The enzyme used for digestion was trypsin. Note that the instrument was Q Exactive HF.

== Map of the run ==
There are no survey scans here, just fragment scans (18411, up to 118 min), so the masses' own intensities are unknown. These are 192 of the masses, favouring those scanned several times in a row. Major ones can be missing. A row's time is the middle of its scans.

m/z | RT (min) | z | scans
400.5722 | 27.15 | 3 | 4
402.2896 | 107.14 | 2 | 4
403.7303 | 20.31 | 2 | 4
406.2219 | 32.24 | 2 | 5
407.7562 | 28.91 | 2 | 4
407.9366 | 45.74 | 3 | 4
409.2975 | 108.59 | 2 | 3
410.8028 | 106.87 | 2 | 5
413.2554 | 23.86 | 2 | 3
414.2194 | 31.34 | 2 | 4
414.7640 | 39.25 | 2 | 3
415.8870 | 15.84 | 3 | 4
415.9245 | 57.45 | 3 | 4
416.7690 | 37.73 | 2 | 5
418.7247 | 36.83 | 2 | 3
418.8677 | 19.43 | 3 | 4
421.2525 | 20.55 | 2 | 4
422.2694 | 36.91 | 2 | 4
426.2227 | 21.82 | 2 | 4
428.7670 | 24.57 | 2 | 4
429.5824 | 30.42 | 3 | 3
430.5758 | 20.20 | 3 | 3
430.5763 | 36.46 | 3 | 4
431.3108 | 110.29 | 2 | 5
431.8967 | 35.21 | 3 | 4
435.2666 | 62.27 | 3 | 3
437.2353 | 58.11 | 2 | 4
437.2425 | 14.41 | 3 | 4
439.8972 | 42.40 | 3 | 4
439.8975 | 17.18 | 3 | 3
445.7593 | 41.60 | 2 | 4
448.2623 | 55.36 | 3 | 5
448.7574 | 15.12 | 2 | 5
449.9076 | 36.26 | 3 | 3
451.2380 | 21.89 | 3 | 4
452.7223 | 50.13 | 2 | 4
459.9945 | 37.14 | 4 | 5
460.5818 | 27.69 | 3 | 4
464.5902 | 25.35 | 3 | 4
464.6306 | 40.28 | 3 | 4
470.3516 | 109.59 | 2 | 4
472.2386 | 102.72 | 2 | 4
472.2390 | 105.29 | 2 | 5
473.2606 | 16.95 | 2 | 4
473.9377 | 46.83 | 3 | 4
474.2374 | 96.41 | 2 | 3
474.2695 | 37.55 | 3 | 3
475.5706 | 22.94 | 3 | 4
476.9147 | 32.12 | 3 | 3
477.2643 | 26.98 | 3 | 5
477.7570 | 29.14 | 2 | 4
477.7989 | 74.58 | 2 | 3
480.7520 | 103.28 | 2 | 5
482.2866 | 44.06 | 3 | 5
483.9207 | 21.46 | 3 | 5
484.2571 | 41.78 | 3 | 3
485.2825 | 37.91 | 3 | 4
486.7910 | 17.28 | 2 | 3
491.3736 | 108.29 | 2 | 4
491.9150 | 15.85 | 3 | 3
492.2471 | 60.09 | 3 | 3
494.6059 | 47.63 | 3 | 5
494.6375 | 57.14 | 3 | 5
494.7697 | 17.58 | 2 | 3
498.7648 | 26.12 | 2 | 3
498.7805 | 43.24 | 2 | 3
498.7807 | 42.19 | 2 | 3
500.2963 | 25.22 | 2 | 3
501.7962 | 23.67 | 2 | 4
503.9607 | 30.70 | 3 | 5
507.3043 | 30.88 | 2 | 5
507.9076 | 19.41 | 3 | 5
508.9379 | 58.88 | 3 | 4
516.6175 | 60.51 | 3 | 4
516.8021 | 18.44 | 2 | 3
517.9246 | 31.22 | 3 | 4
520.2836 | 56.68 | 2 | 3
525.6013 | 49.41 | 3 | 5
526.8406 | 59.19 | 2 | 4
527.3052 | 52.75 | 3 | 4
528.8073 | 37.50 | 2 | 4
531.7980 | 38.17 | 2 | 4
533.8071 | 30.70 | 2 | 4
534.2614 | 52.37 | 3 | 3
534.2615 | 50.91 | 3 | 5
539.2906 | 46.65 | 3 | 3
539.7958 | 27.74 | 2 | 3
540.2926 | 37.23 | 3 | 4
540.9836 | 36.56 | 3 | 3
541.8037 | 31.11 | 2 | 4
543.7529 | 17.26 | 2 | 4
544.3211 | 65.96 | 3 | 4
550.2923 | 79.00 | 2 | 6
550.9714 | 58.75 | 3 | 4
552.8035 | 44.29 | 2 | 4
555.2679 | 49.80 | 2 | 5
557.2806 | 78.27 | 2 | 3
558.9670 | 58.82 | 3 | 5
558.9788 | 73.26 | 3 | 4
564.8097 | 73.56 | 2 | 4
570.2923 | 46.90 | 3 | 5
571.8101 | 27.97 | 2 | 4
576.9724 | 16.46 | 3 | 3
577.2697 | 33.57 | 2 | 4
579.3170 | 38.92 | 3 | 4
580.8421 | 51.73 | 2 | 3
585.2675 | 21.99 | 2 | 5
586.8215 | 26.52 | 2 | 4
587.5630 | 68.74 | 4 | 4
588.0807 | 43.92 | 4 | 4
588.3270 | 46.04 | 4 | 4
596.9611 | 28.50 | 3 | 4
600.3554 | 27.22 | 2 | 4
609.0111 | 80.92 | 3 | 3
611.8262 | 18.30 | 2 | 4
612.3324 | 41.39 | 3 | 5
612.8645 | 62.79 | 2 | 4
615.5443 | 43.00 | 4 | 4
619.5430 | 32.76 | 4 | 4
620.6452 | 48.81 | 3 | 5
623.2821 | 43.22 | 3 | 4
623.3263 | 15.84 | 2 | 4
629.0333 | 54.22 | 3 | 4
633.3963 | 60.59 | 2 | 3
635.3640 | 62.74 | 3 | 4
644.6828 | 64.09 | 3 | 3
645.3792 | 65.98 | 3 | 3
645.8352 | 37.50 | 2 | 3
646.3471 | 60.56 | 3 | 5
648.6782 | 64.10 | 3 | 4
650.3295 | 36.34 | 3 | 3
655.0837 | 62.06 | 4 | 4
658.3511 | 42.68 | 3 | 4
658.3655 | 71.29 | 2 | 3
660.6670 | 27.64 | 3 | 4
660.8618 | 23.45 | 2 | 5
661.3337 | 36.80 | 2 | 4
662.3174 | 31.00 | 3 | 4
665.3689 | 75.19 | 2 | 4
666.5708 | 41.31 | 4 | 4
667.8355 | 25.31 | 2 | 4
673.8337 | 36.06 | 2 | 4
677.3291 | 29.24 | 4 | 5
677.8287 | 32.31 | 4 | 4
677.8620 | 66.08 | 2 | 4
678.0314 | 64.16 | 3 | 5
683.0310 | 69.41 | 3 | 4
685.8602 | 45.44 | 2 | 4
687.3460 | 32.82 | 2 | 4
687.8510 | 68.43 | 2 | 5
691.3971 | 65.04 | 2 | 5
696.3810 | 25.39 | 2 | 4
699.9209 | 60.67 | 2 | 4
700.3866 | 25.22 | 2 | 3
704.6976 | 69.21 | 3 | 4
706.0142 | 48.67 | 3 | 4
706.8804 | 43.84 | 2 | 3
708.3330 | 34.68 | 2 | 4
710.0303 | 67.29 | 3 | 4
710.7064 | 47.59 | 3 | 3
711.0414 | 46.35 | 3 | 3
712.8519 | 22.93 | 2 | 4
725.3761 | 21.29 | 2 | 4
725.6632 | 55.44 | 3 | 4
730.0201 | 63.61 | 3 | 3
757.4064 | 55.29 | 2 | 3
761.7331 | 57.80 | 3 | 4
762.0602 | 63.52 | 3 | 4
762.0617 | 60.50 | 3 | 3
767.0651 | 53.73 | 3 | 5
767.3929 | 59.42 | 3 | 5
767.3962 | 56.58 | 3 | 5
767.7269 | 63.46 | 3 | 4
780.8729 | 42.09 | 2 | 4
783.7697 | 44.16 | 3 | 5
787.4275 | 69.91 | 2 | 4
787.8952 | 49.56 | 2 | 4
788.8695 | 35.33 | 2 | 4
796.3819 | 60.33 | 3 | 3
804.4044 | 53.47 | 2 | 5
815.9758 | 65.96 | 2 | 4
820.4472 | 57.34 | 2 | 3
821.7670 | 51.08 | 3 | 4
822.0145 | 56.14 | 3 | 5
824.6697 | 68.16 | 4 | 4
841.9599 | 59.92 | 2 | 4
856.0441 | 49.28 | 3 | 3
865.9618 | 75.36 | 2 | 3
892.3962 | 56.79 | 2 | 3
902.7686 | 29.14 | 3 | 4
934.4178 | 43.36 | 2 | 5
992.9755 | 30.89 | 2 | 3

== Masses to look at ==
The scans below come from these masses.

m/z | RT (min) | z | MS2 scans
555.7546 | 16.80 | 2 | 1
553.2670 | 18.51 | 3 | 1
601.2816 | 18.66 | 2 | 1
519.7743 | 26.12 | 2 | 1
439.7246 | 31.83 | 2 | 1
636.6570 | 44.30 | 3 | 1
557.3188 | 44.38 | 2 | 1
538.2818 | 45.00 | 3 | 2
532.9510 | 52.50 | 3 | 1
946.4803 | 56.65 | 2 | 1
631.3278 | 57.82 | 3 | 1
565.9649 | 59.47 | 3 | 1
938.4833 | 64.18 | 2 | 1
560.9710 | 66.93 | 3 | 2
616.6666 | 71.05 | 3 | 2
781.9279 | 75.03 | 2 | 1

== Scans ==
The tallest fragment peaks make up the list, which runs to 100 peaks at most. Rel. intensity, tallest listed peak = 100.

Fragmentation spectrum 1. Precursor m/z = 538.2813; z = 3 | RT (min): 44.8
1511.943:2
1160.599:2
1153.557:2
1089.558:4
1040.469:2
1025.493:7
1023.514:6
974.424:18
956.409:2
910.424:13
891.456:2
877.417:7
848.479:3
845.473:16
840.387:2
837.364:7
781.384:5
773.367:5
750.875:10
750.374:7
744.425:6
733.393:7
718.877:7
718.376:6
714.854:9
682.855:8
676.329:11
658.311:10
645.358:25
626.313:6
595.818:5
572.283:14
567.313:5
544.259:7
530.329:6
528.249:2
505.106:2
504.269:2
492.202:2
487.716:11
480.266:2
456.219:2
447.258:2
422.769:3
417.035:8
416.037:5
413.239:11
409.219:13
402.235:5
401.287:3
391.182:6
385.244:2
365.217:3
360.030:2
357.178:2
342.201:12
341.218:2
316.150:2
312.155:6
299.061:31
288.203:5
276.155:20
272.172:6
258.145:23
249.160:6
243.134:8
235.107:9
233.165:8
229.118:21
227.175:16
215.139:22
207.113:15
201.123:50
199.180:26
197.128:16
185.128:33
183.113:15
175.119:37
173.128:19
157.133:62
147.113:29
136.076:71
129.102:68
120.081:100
ID: IAIDLLHEGM(ox)IDEK
Confidence: 99%
Runners-up: none
Marked peaks:
* 129.102 = y1-H2O
* 157.133 = a2
* 185.128 = b2
* 147.113 = y1
* 258.145 = y2-H2O
* 276.155 = y2
* 974.424 = y8
* 910.424 = y8-CH4SO
* 342.201 = int. IDL
* 487.716 = y8++
* 413.239 = b4
* 658.311 = y11++
* 750.875 = y13++ isotope
* 714.854 = y12++
* 682.855 = y12-CH4SO++
* 750.374 = y13++
* 544.259 = y9++
* 837.364 = y7
* 718.877 = y13-CH4SO++ isotope
* 718.376 = y13-CH4SO++
* 1023.514 = y9-CH4SO
* 626.313 = y11-CH4SO++
* 391.182 = y3
* 773.367 = y7-CH4SO
* 385.244 = a4
* 504.269 = y4
* 956.409 = y8-H2O

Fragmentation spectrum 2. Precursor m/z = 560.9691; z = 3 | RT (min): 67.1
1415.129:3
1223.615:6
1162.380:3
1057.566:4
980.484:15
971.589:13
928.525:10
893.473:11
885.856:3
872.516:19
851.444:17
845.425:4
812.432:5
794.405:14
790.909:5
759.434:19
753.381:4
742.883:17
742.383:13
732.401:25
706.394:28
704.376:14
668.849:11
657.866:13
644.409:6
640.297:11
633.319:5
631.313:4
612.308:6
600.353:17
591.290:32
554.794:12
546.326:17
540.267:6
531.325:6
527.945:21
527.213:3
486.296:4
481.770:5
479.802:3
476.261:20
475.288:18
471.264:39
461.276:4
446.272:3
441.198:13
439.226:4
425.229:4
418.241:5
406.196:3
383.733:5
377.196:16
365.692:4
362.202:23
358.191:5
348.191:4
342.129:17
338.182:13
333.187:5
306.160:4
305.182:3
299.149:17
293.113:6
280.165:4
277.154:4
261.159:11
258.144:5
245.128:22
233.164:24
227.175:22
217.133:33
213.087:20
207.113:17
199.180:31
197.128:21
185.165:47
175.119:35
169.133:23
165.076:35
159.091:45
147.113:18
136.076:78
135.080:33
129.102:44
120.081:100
ID: VPFLDKEFLDVAMR isolated at M+1
Confidence: 99%
Runners-up: none
Marked peaks:
* 120.081 = Imm-F
* 175.119 = y1
* 591.290 = y5
* 169.133 = a2
* 197.128 = b2
* 476.261 = y4
* 742.883 = y12++ isotope
* 851.444 = y7
* 377.196 = y3
* 980.484 = y8
* 704.376 = y6
* 742.383 = y12++
* 554.794 = y9++
* 668.849 = y11++
* 612.308 = y10++
* 1223.615 = y10
* 790.909 = y13++
* 306.160 = y2
* 753.381 = b13++

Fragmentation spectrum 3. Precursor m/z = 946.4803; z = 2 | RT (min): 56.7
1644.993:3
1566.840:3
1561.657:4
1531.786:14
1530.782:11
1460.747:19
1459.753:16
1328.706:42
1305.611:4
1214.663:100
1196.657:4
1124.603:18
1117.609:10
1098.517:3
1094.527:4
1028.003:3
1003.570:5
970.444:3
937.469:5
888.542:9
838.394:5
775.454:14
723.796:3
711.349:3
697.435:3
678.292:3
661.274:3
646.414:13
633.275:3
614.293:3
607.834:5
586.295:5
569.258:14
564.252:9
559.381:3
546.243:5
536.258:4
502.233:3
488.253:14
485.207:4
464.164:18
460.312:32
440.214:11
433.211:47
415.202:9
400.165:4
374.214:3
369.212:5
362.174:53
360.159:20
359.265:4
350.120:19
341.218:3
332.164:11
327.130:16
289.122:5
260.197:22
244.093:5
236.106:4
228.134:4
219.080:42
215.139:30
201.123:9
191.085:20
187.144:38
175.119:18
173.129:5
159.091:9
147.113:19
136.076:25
ID: TIM(ox)AMNPNDIESVTVLK
Confidence: 99%
Runners-up: none
Marked peaks:
* 1214.663 = y11
* 362.174 = b3
* 433.211 = b4
* 1328.706 = y12
* 219.080 = int. M(ox)A
* 187.144 = a2
* 460.312 = y4
* 215.139 = b2
* 260.197 = y2
* 191.085 = int. M(ox)A-CO
* 1460.747 = y13 isotope
* 350.120 = int. M(ox)AM
* 147.113 = y1
* 464.164 = int. M(ox)AMN
* 327.130 = int. PND
* 1459.753 = y13
* 1531.786 = y14 isotope
* 775.454 = y7
* 569.258 = int. PNDIE
* 646.414 = y6
* 1530.782 = y14
* 332.164 = int. IM(ox)A
* 440.214 = int. PNDI
* 1117.609 = y10
* 888.542 = y8
* 201.123 = int. VT
* 564.252 = b5
* 415.202 = b4-H2O
* 546.243 = b5-H2O
* 607.834 = y11++
* 173.129 = int. VT-CO
* 369.212 = b4-CH4SO
* 1003.570 = y9
* 937.469 = prec-H2O++
* 1196.657 = y11-H2O
* 536.258 = a5
* 359.265 = y3
* 678.292 = b6
* 559.381 = y5
* 614.293 = b6-CH4SO
* 711.349 = b7-CH4SO
* 661.274 = b6-NH3

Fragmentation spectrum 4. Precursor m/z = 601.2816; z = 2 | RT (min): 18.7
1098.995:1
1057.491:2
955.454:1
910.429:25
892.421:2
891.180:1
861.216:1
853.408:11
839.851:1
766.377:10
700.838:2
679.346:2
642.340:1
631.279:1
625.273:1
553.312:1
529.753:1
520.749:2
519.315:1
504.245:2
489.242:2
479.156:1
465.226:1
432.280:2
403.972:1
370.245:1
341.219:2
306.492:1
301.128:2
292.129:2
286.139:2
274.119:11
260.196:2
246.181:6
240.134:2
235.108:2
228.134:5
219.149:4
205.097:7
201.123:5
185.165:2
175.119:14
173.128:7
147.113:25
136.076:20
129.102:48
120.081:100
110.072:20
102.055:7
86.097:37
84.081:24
ID: GSFGSSC(cam)SSVVK
Confidence: 99%
Runners-up: none
Marked peaks:
* 120.081 = Imm-F
* 129.102 = y1-H2O
* 910.429 = y9
* 147.113 = y1
* 84.081 = Imm-K-NH3
* 853.408 = y8
* 274.119 = b3-H2O
* 766.377 = y7
* 205.097 = int. FG
* 246.181 = y2
* 235.108 = int. SF
* 292.129 = b3
* 679.346 = y6
* 432.280 = y4
* 892.421 = y9-H2O
* 1057.491 = y10
* 519.315 = y5

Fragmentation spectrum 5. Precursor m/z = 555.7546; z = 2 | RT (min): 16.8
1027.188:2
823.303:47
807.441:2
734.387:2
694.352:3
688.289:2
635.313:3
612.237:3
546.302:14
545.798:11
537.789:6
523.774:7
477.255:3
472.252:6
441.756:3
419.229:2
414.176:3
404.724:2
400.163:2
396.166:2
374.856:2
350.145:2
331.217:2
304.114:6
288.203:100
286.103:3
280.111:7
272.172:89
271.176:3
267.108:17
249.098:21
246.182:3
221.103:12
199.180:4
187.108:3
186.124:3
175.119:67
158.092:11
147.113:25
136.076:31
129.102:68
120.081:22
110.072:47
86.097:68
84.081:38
ID: unknown

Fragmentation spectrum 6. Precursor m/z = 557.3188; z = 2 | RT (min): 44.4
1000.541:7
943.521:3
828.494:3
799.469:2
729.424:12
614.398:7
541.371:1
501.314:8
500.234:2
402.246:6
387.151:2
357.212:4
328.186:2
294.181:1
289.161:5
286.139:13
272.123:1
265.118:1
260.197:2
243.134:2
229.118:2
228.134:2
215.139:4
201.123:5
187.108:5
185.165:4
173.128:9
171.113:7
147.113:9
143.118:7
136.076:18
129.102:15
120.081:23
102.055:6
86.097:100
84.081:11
ID: IGDVDIVIGGR
Confidence: 99%
Runners-up: none
Marked peaks:
* 86.097 = Imm-L/I
* 286.139 = b3
* 729.424 = y7
* 501.314 = y5
* 143.118 = a2
* 1000.541 = y10
* 614.398 = y6
* 171.113 = b2
* 402.246 = y4
* 201.123 = int. DI-CO
* 289.161 = y3
* 828.494 = y8
* 943.521 = y9
* 229.118 = int. DI
* 328.186 = int. VDI
* 500.234 = b5
* 387.151 = int. GDVD
* 228.134 = int. IGG
* 272.123 = int. GDV

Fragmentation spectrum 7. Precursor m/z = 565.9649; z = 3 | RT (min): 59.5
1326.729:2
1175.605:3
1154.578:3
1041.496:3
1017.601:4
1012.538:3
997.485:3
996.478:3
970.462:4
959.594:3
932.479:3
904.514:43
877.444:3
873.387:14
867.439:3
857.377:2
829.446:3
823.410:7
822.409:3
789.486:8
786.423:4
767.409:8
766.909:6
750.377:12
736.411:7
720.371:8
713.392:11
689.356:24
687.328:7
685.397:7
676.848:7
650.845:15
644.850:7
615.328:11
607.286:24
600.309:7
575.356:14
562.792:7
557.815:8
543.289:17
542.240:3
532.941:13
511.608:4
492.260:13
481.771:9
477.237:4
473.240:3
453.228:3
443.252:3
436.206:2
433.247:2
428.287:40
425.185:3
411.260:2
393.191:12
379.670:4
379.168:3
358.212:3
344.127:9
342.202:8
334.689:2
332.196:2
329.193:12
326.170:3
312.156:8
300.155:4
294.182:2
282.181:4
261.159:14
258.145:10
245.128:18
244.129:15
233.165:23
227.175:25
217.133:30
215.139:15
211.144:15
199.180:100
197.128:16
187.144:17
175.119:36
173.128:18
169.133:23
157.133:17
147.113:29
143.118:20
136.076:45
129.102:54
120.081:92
ID: VPFLDKEFLDVAM(ox)R
Confidence: 99%
Runners-up: none
Marked peaks:
* 120.081 = Imm-F
* 175.119 = y1
* 607.286 = y5
* 169.133 = a2
* 543.289 = y5-CH4SO
* 197.128 = b2
* 492.260 = y4
* 532.941 = y13+++
* 750.377 = y12++
* 329.193 = y3-CH4SO
* 393.191 = y3
* 720.371 = y6
* 676.848 = y11++
* 562.792 = y9++
* 644.850 = y11-CH4SO++
* 358.212 = int. PFL
* 1175.605 = y10-CH4SO
* 932.479 = y8-CH4SO
* 473.240 = int. PFLD
* 867.439 = y7
* 997.485 = y8 isotope
* 996.478 = y8
* 829.446 = b7

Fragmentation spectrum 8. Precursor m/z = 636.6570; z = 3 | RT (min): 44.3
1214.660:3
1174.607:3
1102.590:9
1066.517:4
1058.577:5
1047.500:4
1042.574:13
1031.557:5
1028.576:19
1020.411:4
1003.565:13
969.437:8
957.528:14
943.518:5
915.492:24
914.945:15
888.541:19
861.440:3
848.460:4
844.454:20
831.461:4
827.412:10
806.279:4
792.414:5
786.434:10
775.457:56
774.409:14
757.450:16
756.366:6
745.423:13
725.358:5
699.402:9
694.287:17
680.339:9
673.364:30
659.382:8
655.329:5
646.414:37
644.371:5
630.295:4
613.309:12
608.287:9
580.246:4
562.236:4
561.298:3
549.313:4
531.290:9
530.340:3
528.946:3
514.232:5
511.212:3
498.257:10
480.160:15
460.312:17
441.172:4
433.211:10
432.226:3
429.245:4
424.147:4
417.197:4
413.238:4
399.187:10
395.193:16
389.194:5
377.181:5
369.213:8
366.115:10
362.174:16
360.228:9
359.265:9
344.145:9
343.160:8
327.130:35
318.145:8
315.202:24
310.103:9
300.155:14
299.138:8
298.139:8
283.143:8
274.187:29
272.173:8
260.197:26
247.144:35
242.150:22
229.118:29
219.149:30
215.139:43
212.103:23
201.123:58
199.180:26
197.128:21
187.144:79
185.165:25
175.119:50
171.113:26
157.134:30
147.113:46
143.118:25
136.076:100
Relative to scan 3, this peptide measures about 16.00 Da heavier. Shared peaks include scan 3's y2, y3, y4, y6, y7, y8, y9 and y11. Shifted by that mass: scan 3's b5 to 580.246, b6 to 694.287.
ID: TIM(ox)AM(ox)NPNDIESVTVLK
Confidence: 99%
Runners-up: none
Marked peaks:
* 187.144 = a2
* 775.457 = y7
* 147.113 = y1
* 215.139 = b2
* 646.414 = y6
* 327.130 = int. PND
* 260.197 = y2
* 197.128 = b2-H2O
* 888.541 = y8
* 460.312 = y4
* 694.287 = b6
* 362.174 = b3
* 757.450 = y7-H2O
* 480.160 = int. M(ox)AM(ox)N
* 1003.565 = y9
* 433.211 = b4
* 366.115 = int. M(ox)AM(ox)
* 359.265 = y3
* 343.160 = int. NDI
* 369.213 = b4-CH4SO
* 562.236 = b5-H2O
* 630.295 = b6-CH4SO
* 580.246 = b5
* 441.172 = int. NPND
* 417.197 = int. ESVT
* 1020.411 = b9
* 1214.660 = y11

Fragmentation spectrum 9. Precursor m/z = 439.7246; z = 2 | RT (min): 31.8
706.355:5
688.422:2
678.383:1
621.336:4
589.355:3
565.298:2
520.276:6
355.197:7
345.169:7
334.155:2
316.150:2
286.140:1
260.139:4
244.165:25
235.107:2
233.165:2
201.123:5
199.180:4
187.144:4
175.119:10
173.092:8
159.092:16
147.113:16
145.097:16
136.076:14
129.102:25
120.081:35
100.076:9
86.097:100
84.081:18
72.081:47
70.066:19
ID: ATWFEPK
Confidence: 95%
Runners-up: none
Marked peaks:
* 120.081 = Imm-F
* 244.165 = y2
* 129.102 = y1-H2O
* 70.066 = Imm-P
* 84.081 = Imm-K-NH3
* 147.113 = y1
* 145.097 = a2
* 159.092 = Imm-W
* 173.092 = b2
* 355.197 = y3-H2O
* 345.169 = y5-NH3++
* 520.276 = y4
* 706.355 = y5

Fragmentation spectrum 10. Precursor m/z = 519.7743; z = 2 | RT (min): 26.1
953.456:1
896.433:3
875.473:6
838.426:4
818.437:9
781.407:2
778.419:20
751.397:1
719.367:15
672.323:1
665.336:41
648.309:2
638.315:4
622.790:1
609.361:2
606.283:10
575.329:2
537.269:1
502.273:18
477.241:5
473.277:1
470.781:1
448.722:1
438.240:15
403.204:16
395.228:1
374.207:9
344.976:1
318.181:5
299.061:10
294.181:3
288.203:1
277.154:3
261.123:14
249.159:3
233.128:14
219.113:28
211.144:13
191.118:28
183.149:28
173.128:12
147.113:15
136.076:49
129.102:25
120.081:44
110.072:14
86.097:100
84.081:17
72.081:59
ID: YPIYVGGNR
Confidence: 80%
Runners-up: none
Marked peaks:
* 86.097 = Imm-L/I
* 72.081 = Imm-V
* 136.076 = Imm-Y
* 665.336 = y6
* 183.149 = int. PI-CO
* 778.419 = y7
* 502.273 = y5
* 403.204 = y4
* 438.240 = y8++
* 261.123 = b2
* 233.128 = a2
* 211.144 = int. PI
* 374.207 = b3
* 875.473 = y8
* 249.159 = int. IY-CO
* 277.154 = int. IY
* 648.309 = y6-NH3
* 537.269 = b4
* 473.277 = int. PIYV

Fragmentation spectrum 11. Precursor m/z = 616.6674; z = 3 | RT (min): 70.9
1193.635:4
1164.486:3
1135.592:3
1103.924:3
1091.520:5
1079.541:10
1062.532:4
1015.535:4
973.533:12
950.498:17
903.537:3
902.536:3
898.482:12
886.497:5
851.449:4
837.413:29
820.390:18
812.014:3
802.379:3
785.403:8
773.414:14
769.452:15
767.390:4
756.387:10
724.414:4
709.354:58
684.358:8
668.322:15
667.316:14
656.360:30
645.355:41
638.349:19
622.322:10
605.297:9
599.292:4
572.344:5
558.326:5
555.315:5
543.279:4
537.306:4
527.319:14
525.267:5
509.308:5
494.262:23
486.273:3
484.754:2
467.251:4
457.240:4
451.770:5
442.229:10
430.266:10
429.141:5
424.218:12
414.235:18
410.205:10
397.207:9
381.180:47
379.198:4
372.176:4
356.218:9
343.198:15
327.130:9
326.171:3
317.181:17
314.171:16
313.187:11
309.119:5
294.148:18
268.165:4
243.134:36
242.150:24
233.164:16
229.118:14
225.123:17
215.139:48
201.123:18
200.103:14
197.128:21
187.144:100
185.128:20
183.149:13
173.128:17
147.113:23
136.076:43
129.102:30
ID: TLQALEIELQSQLSM(ox)K
Confidence: 99%
Runners-up: none
Marked peaks:
* 187.144 = a2
* 709.354 = y6
* 215.139 = b2
* 381.180 = y3
* 645.355 = y6-CH4SO
* 243.134 = int. LE
* 656.360 = b6
* 129.102 = y1-H2O
* 837.413 = y7
* 242.150 = int. LQ
* 147.113 = y1
* 494.262 = y4
* 197.128 = b2-H2O
* 185.128 = int. AL
* 638.349 = b6-H2O
* 820.390 = y7-NH3
* 294.148 = y2
* 414.235 = b4
* 201.123 = int. LS
* 173.128 = int. LS-CO
* 225.123 = int. LE-H2O
* 950.498 = y8
* 317.181 = y3-CH4SO
* 314.171 = int. ALE
* 343.198 = b3
* 769.452 = b7
* 200.103 = int. QA
* 773.414 = y7-CH4SO
* 527.319 = b5
* 898.482 = b8
* 313.187 = int. LQA
* 410.205 = y7-H2O++
* 442.229 = int. QALE
* 1079.541 = y9
* 622.322 = y5
* 430.266 = y4-CH4SO
* 605.297 = y5-NH3
* 397.207 = b4-NH3
* 356.218 = int. LEI
* 509.308 = b5-H2O
* 886.497 = y8-CH4SO
* 558.326 = y5-CH4SO
* 372.176 = int. EIE
* 1015.535 = y9-CH4SO
* 457.240 = int. LQSQ
* 326.171 = b3-NH3

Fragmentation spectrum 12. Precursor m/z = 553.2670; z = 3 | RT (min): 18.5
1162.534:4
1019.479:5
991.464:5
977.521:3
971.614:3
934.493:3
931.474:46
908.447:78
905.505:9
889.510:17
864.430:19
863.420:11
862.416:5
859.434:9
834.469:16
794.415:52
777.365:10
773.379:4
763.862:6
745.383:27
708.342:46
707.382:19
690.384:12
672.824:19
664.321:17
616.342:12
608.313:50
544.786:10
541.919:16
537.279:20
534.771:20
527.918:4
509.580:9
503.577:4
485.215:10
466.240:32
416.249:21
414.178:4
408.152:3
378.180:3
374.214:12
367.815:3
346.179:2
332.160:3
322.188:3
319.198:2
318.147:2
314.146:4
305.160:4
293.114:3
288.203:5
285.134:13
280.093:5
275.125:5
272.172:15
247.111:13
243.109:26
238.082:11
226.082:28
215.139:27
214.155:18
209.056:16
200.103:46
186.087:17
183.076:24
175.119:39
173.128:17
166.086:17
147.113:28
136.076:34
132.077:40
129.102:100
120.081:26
ID: NQAEFHHSVASQFR
Confidence: 99%
Runners-up: none
Marked peaks:
* 794.415 = y7
* 608.313 = y5
* 708.342 = y12++
* 931.474 = y8
* 175.119 = y1
* 466.240 = y8++
* 226.082 = b2-NH3
* 243.109 = b2
* 120.081 = Imm-F
* 534.771 = y9++
* 537.279 = y4
* 672.824 = y11++
* 707.382 = y6
* 485.215 = int. AEFH
* 763.862 = y13-NH3++
* 305.160 = y2-NH3
* 414.178 = int. EFH
* 314.146 = b3
* 322.188 = y2

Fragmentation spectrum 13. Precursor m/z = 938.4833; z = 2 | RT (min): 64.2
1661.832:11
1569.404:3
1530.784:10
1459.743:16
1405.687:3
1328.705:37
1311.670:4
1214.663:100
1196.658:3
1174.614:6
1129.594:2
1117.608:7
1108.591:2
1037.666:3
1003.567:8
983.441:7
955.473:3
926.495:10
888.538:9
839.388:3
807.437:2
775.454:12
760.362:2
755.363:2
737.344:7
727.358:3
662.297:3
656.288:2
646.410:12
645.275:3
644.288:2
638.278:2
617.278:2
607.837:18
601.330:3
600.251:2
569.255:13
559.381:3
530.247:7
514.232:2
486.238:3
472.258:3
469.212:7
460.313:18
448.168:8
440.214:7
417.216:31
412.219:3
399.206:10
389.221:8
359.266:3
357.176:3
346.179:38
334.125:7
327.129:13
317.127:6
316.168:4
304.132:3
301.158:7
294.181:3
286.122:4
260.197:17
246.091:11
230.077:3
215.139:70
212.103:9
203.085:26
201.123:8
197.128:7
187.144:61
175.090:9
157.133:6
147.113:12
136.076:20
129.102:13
Against scan 3, this peptide measures about 15.99 Da lighter. Shared peaks include scan 3's y8, y9, y10, y11, y11++, y12, y13 and y14. Shifted by that mass: scan 3's b3 to 346.179, b4 to 417.216, b6 to 662.297.
ID: TIMAMNPNDIESVTVLK
Confidence: 99%
Runners-up: none
Marked peaks:
* 1214.663 = y11
* 215.139 = b2
* 187.144 = a2
* 346.179 = b3
* 1328.705 = y12
* 417.216 = b4
* 203.085 = int. MA
* 460.313 = y4
* 607.837 = y11++
* 260.197 = y2
* 1459.743 = y13
* 129.102 = y1-H2O
* 569.255 = int. PNDIE
* 327.129 = int. PND
* 775.454 = y7
* 646.410 = y6
* 147.113 = y1
* 1661.832 = y15
* 246.091 = int. MN
* 1530.784 = y14
* 399.206 = b4-H2O
* 888.538 = y8
* 175.090 = int. MA-CO
* 212.103 = int. NP
* 201.123 = int. VT
* 1003.567 = y9
* 389.221 = a4
* 448.168 = int. MAMN
* 197.128 = b2-H2O
* 334.125 = int. MAM
* 440.214 = int. PNDI
* 1117.608 = y10
* 530.247 = b5-H2O
* 317.127 = int. AMN
* 316.168 = int. IMA
* 1311.670 = y12-NH3
* 230.077 = int. ND
* 559.381 = y5
* 662.297 = b6
* 1196.658 = y11-H2O
* 359.266 = y3
* 645.275 = b6-NH3
* 644.288 = b6-H2O
* 656.288 = int. PNDIES

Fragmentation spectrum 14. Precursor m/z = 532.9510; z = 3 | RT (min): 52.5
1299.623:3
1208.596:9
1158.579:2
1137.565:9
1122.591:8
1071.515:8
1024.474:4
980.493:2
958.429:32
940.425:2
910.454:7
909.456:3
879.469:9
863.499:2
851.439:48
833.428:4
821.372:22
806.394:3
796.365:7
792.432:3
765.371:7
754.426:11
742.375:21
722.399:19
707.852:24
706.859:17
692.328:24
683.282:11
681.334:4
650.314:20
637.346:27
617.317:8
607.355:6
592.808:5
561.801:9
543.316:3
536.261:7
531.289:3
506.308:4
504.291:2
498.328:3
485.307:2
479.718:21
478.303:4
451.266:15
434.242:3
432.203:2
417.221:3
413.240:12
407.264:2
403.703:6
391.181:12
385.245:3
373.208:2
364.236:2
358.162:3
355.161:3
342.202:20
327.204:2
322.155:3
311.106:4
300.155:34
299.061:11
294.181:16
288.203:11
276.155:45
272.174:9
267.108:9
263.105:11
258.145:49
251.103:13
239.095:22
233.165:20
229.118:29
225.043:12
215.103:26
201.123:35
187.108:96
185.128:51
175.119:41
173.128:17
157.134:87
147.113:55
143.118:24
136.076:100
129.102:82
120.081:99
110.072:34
Against scan 1, this peptide measures about 15.99 Da lighter. Recurring here: that scan's b2, b4, y1, y2 and y3. Shifted by that mass, divided by the ion's charge: that scan's y7 to 821.372, y8 to 958.429, y8++ to 479.718, y9++ to 536.261, y11++ to 650.314.
ID: IAIDLLHEGMIDEK
Confidence: 99%
Runners-up: none
Marked peaks:
* 157.134 = a2
* 129.102 = y1-H2O
* 147.113 = y1
* 185.128 = b2
* 258.145 = y2-H2O
* 276.155 = y2
* 110.072 = Imm-H
* 300.155 = int. AID
* 958.429 = y8
* 692.328 = y6
* 821.372 = y7
* 479.718 = y8++
* 742.375 = y13++
* 342.202 = int. IDL
* 650.314 = y11++
* 706.859 = y12++
* 391.181 = y3
* 413.240 = b4
* 1071.515 = y9
* 536.261 = y9++
* 592.808 = y10++
* 1299.623 = y11
* 385.245 = a4
* 358.162 = int. IDE
* 364.236 = int. LLH
* 940.425 = y8-H2O

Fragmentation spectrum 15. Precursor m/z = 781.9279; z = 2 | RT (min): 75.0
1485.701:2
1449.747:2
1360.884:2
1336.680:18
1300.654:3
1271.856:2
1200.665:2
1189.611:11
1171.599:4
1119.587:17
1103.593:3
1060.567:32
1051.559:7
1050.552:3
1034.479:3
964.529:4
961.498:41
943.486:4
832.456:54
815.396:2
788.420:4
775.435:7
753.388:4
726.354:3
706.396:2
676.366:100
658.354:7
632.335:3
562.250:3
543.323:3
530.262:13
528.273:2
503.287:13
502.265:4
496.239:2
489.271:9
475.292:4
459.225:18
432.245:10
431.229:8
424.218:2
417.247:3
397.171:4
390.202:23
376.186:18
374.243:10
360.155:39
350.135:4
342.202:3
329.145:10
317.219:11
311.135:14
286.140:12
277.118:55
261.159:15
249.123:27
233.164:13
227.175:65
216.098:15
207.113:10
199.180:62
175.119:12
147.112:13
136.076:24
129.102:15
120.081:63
ID: ILFEVEGVPFDVAK
Confidence: 99%
Runners-up: none
Marked peaks:
* 676.366 = y6
* 227.175 = b2
* 120.081 = Imm-F
* 199.180 = a2
* 277.118 = int. FE
* 832.456 = y8
* 961.498 = y9
* 360.155 = int. PFD
* 1060.567 = y10
* 249.123 = int. FE-CO
* 390.202 = int. LFE
* 459.225 = int. VPFD
* 1336.680 = y12
* 376.186 = int. FEV
* 261.159 = int. LF
* 129.102 = y1-H2O
* 503.287 = b4
* 147.112 = y1
* 530.262 = int. PFDVA
* 233.164 = int. LF-CO
* 286.140 = int. VEG
* 1189.611 = y11
* 317.219 = y3
* 432.245 = y4
* 374.243 = b3
* 489.271 = int. LFEV
* 775.435 = y7
* 658.354 = y6-H2O
* 943.486 = y9-H2O
* 1171.599 = y11-H2O
* 788.420 = b7
* 475.292 = a4

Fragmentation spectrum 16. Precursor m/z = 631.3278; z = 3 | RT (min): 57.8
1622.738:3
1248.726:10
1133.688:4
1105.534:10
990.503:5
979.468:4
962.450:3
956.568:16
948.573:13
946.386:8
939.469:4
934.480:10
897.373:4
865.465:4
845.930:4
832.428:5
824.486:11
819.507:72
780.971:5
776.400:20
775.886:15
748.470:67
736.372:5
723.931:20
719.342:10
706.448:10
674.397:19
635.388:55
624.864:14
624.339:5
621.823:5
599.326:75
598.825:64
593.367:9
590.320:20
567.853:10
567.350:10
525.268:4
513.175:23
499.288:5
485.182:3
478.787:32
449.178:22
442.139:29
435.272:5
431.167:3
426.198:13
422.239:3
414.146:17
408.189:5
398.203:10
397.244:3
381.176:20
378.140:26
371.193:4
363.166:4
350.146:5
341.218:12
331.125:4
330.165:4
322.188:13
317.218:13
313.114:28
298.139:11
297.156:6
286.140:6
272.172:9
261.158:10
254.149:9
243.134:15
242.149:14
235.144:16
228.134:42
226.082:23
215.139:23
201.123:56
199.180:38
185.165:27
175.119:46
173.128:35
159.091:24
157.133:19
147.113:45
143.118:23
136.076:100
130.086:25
ID: GGIILM(ox)GKDFENPWGLK isolated at M+1
Confidence: 70%
Runners-up: none
Marked peaks:
* 147.113 = y1
* 228.134 = b3
* 130.086 = y1-NH3
* 159.091 = Imm-W
* 775.886 = y13++
* 317.218 = y3
* 341.218 = b4
* 1105.534 = y9
* 719.342 = y12++
* 990.503 = y8
* 832.428 = y14++

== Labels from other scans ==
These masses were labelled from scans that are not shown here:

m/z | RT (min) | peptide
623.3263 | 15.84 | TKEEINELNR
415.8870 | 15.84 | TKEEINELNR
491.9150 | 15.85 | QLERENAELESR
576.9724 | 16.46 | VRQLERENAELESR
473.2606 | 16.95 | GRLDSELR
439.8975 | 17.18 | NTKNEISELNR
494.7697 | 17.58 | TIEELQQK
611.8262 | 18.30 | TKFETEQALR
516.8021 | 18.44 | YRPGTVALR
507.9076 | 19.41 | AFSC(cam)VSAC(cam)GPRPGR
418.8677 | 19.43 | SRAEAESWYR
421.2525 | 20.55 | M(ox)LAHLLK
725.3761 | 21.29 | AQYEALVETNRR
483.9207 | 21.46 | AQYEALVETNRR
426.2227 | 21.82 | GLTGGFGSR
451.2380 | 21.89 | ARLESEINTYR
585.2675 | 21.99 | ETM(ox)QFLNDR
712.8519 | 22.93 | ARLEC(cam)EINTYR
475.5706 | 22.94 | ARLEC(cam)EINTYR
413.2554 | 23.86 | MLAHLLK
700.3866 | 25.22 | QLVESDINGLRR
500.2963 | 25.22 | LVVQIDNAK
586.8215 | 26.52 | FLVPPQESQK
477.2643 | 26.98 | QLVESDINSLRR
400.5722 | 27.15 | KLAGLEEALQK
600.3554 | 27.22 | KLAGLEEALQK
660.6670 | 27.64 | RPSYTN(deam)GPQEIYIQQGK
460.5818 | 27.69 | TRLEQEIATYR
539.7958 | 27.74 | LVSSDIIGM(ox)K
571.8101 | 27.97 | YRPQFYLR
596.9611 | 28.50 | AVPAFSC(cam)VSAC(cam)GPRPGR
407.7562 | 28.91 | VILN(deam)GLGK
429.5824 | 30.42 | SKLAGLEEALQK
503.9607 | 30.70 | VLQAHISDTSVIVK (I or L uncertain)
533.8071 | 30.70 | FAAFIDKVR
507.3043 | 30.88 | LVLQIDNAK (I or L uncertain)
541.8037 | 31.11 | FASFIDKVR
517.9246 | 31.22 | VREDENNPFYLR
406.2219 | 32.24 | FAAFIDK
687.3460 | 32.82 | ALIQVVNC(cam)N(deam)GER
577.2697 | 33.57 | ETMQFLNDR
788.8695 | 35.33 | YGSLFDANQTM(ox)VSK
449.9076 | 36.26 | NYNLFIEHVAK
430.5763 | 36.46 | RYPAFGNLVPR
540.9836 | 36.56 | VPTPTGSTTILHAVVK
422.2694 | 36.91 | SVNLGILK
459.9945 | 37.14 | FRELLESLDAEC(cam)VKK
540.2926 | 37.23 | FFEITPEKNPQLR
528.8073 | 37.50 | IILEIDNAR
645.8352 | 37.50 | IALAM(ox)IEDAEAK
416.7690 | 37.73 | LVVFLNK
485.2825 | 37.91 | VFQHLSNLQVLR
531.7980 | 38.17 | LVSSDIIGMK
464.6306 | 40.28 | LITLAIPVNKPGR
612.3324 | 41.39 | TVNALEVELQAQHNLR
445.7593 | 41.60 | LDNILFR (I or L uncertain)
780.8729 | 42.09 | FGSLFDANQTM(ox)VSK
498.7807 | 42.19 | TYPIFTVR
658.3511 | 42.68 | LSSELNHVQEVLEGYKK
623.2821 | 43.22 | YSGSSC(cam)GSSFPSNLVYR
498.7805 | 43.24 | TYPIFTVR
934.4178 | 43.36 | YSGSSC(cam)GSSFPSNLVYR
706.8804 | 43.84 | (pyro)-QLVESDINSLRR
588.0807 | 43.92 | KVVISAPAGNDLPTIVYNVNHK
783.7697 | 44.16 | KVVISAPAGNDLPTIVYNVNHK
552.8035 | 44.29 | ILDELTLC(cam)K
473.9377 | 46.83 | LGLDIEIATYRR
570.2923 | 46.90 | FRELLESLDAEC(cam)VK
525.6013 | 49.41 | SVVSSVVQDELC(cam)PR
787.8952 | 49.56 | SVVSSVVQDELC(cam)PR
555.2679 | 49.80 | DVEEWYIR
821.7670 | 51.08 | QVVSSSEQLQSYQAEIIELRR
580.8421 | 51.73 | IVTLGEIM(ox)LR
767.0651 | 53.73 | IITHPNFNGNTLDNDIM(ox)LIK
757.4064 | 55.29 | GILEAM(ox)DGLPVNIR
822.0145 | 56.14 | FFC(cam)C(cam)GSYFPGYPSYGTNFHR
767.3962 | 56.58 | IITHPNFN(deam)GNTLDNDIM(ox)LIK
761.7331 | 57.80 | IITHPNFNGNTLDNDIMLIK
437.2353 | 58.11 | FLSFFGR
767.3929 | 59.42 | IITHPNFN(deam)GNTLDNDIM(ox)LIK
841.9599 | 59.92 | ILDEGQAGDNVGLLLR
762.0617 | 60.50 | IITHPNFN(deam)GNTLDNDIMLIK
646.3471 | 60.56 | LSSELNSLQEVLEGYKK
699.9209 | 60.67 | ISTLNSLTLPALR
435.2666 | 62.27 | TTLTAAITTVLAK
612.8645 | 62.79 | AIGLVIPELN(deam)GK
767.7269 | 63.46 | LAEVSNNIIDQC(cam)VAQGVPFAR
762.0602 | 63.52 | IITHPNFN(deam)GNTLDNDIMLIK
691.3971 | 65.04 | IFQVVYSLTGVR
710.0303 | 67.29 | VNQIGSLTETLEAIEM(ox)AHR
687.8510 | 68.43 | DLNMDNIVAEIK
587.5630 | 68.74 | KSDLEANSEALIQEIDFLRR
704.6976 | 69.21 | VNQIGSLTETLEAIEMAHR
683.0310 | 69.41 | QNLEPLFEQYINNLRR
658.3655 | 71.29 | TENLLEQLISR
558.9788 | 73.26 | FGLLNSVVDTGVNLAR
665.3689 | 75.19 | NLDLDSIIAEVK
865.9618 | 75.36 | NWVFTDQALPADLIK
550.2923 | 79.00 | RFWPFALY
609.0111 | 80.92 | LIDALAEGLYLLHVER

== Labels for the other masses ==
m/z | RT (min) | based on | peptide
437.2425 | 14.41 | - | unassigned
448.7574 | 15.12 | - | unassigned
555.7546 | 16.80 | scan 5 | unassigned
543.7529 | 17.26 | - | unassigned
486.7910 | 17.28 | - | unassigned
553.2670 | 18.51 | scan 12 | NQAEFHHSVASQFR
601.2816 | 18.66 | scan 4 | GSFGSSC(cam)SSVVK
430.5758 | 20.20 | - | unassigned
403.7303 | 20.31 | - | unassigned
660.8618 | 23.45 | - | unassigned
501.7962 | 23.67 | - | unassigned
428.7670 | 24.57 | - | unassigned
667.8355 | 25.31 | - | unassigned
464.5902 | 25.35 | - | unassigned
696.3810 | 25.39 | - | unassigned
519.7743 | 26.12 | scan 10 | YPIYVGGNR (uncertain)
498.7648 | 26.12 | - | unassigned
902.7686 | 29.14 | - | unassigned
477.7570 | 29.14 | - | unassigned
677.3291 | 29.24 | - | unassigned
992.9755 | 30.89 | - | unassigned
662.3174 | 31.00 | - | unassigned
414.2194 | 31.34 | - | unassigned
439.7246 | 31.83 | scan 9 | ATWFEPK
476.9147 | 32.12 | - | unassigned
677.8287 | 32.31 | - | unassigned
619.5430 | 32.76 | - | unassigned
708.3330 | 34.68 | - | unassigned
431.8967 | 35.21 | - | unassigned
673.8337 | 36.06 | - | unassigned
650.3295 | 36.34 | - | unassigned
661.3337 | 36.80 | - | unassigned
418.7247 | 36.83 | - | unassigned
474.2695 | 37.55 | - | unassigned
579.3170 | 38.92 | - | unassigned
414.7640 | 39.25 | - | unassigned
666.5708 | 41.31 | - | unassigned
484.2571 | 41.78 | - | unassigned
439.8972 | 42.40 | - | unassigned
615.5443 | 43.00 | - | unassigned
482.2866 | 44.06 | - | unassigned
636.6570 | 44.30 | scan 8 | TIM(ox)AM(ox)NPNDIESVTVLK
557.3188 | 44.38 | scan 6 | IGDVDIVIGGR
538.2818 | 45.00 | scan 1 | IAIDLLHEGM(ox)IDEK
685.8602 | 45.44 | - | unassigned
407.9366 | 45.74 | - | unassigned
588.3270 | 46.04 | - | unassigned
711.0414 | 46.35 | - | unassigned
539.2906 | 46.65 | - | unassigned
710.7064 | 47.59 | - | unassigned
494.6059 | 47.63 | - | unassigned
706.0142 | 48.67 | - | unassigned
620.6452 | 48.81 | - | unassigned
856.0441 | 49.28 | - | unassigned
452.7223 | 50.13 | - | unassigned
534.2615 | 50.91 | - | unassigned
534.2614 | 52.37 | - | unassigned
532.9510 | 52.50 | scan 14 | IAIDLLHEGMIDEK
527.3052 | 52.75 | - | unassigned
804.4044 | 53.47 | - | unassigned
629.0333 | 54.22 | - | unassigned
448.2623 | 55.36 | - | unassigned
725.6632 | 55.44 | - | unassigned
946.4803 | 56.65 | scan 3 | TIM(ox)AMNPNDIESVTVLK
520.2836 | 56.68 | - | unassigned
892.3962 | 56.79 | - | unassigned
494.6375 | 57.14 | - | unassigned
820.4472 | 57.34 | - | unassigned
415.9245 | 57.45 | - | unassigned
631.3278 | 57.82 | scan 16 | GGIILM(ox)GKDFENPWGLK isolated at M+1 (uncertain)
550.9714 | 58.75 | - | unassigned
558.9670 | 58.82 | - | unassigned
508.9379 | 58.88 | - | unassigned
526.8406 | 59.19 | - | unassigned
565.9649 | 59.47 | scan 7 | VPFLDKEFLDVAM(ox)R
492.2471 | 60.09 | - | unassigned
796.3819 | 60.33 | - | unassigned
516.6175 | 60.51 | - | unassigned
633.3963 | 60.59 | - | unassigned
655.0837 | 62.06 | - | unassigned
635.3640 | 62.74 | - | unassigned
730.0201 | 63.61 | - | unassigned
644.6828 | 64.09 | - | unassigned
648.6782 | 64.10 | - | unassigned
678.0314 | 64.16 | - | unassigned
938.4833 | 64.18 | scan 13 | TIMAMNPNDIESVTVLK
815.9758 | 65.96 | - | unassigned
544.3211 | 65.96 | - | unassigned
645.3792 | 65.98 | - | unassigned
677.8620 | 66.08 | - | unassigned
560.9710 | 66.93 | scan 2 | VPFLDKEFLDVAMR isolated at M+1
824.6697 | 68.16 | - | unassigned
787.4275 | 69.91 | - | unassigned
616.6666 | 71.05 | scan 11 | TLQALEIELQSQLSM(ox)K
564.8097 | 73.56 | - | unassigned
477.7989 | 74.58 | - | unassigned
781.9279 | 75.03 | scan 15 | ILFEVEGVPFDVAK
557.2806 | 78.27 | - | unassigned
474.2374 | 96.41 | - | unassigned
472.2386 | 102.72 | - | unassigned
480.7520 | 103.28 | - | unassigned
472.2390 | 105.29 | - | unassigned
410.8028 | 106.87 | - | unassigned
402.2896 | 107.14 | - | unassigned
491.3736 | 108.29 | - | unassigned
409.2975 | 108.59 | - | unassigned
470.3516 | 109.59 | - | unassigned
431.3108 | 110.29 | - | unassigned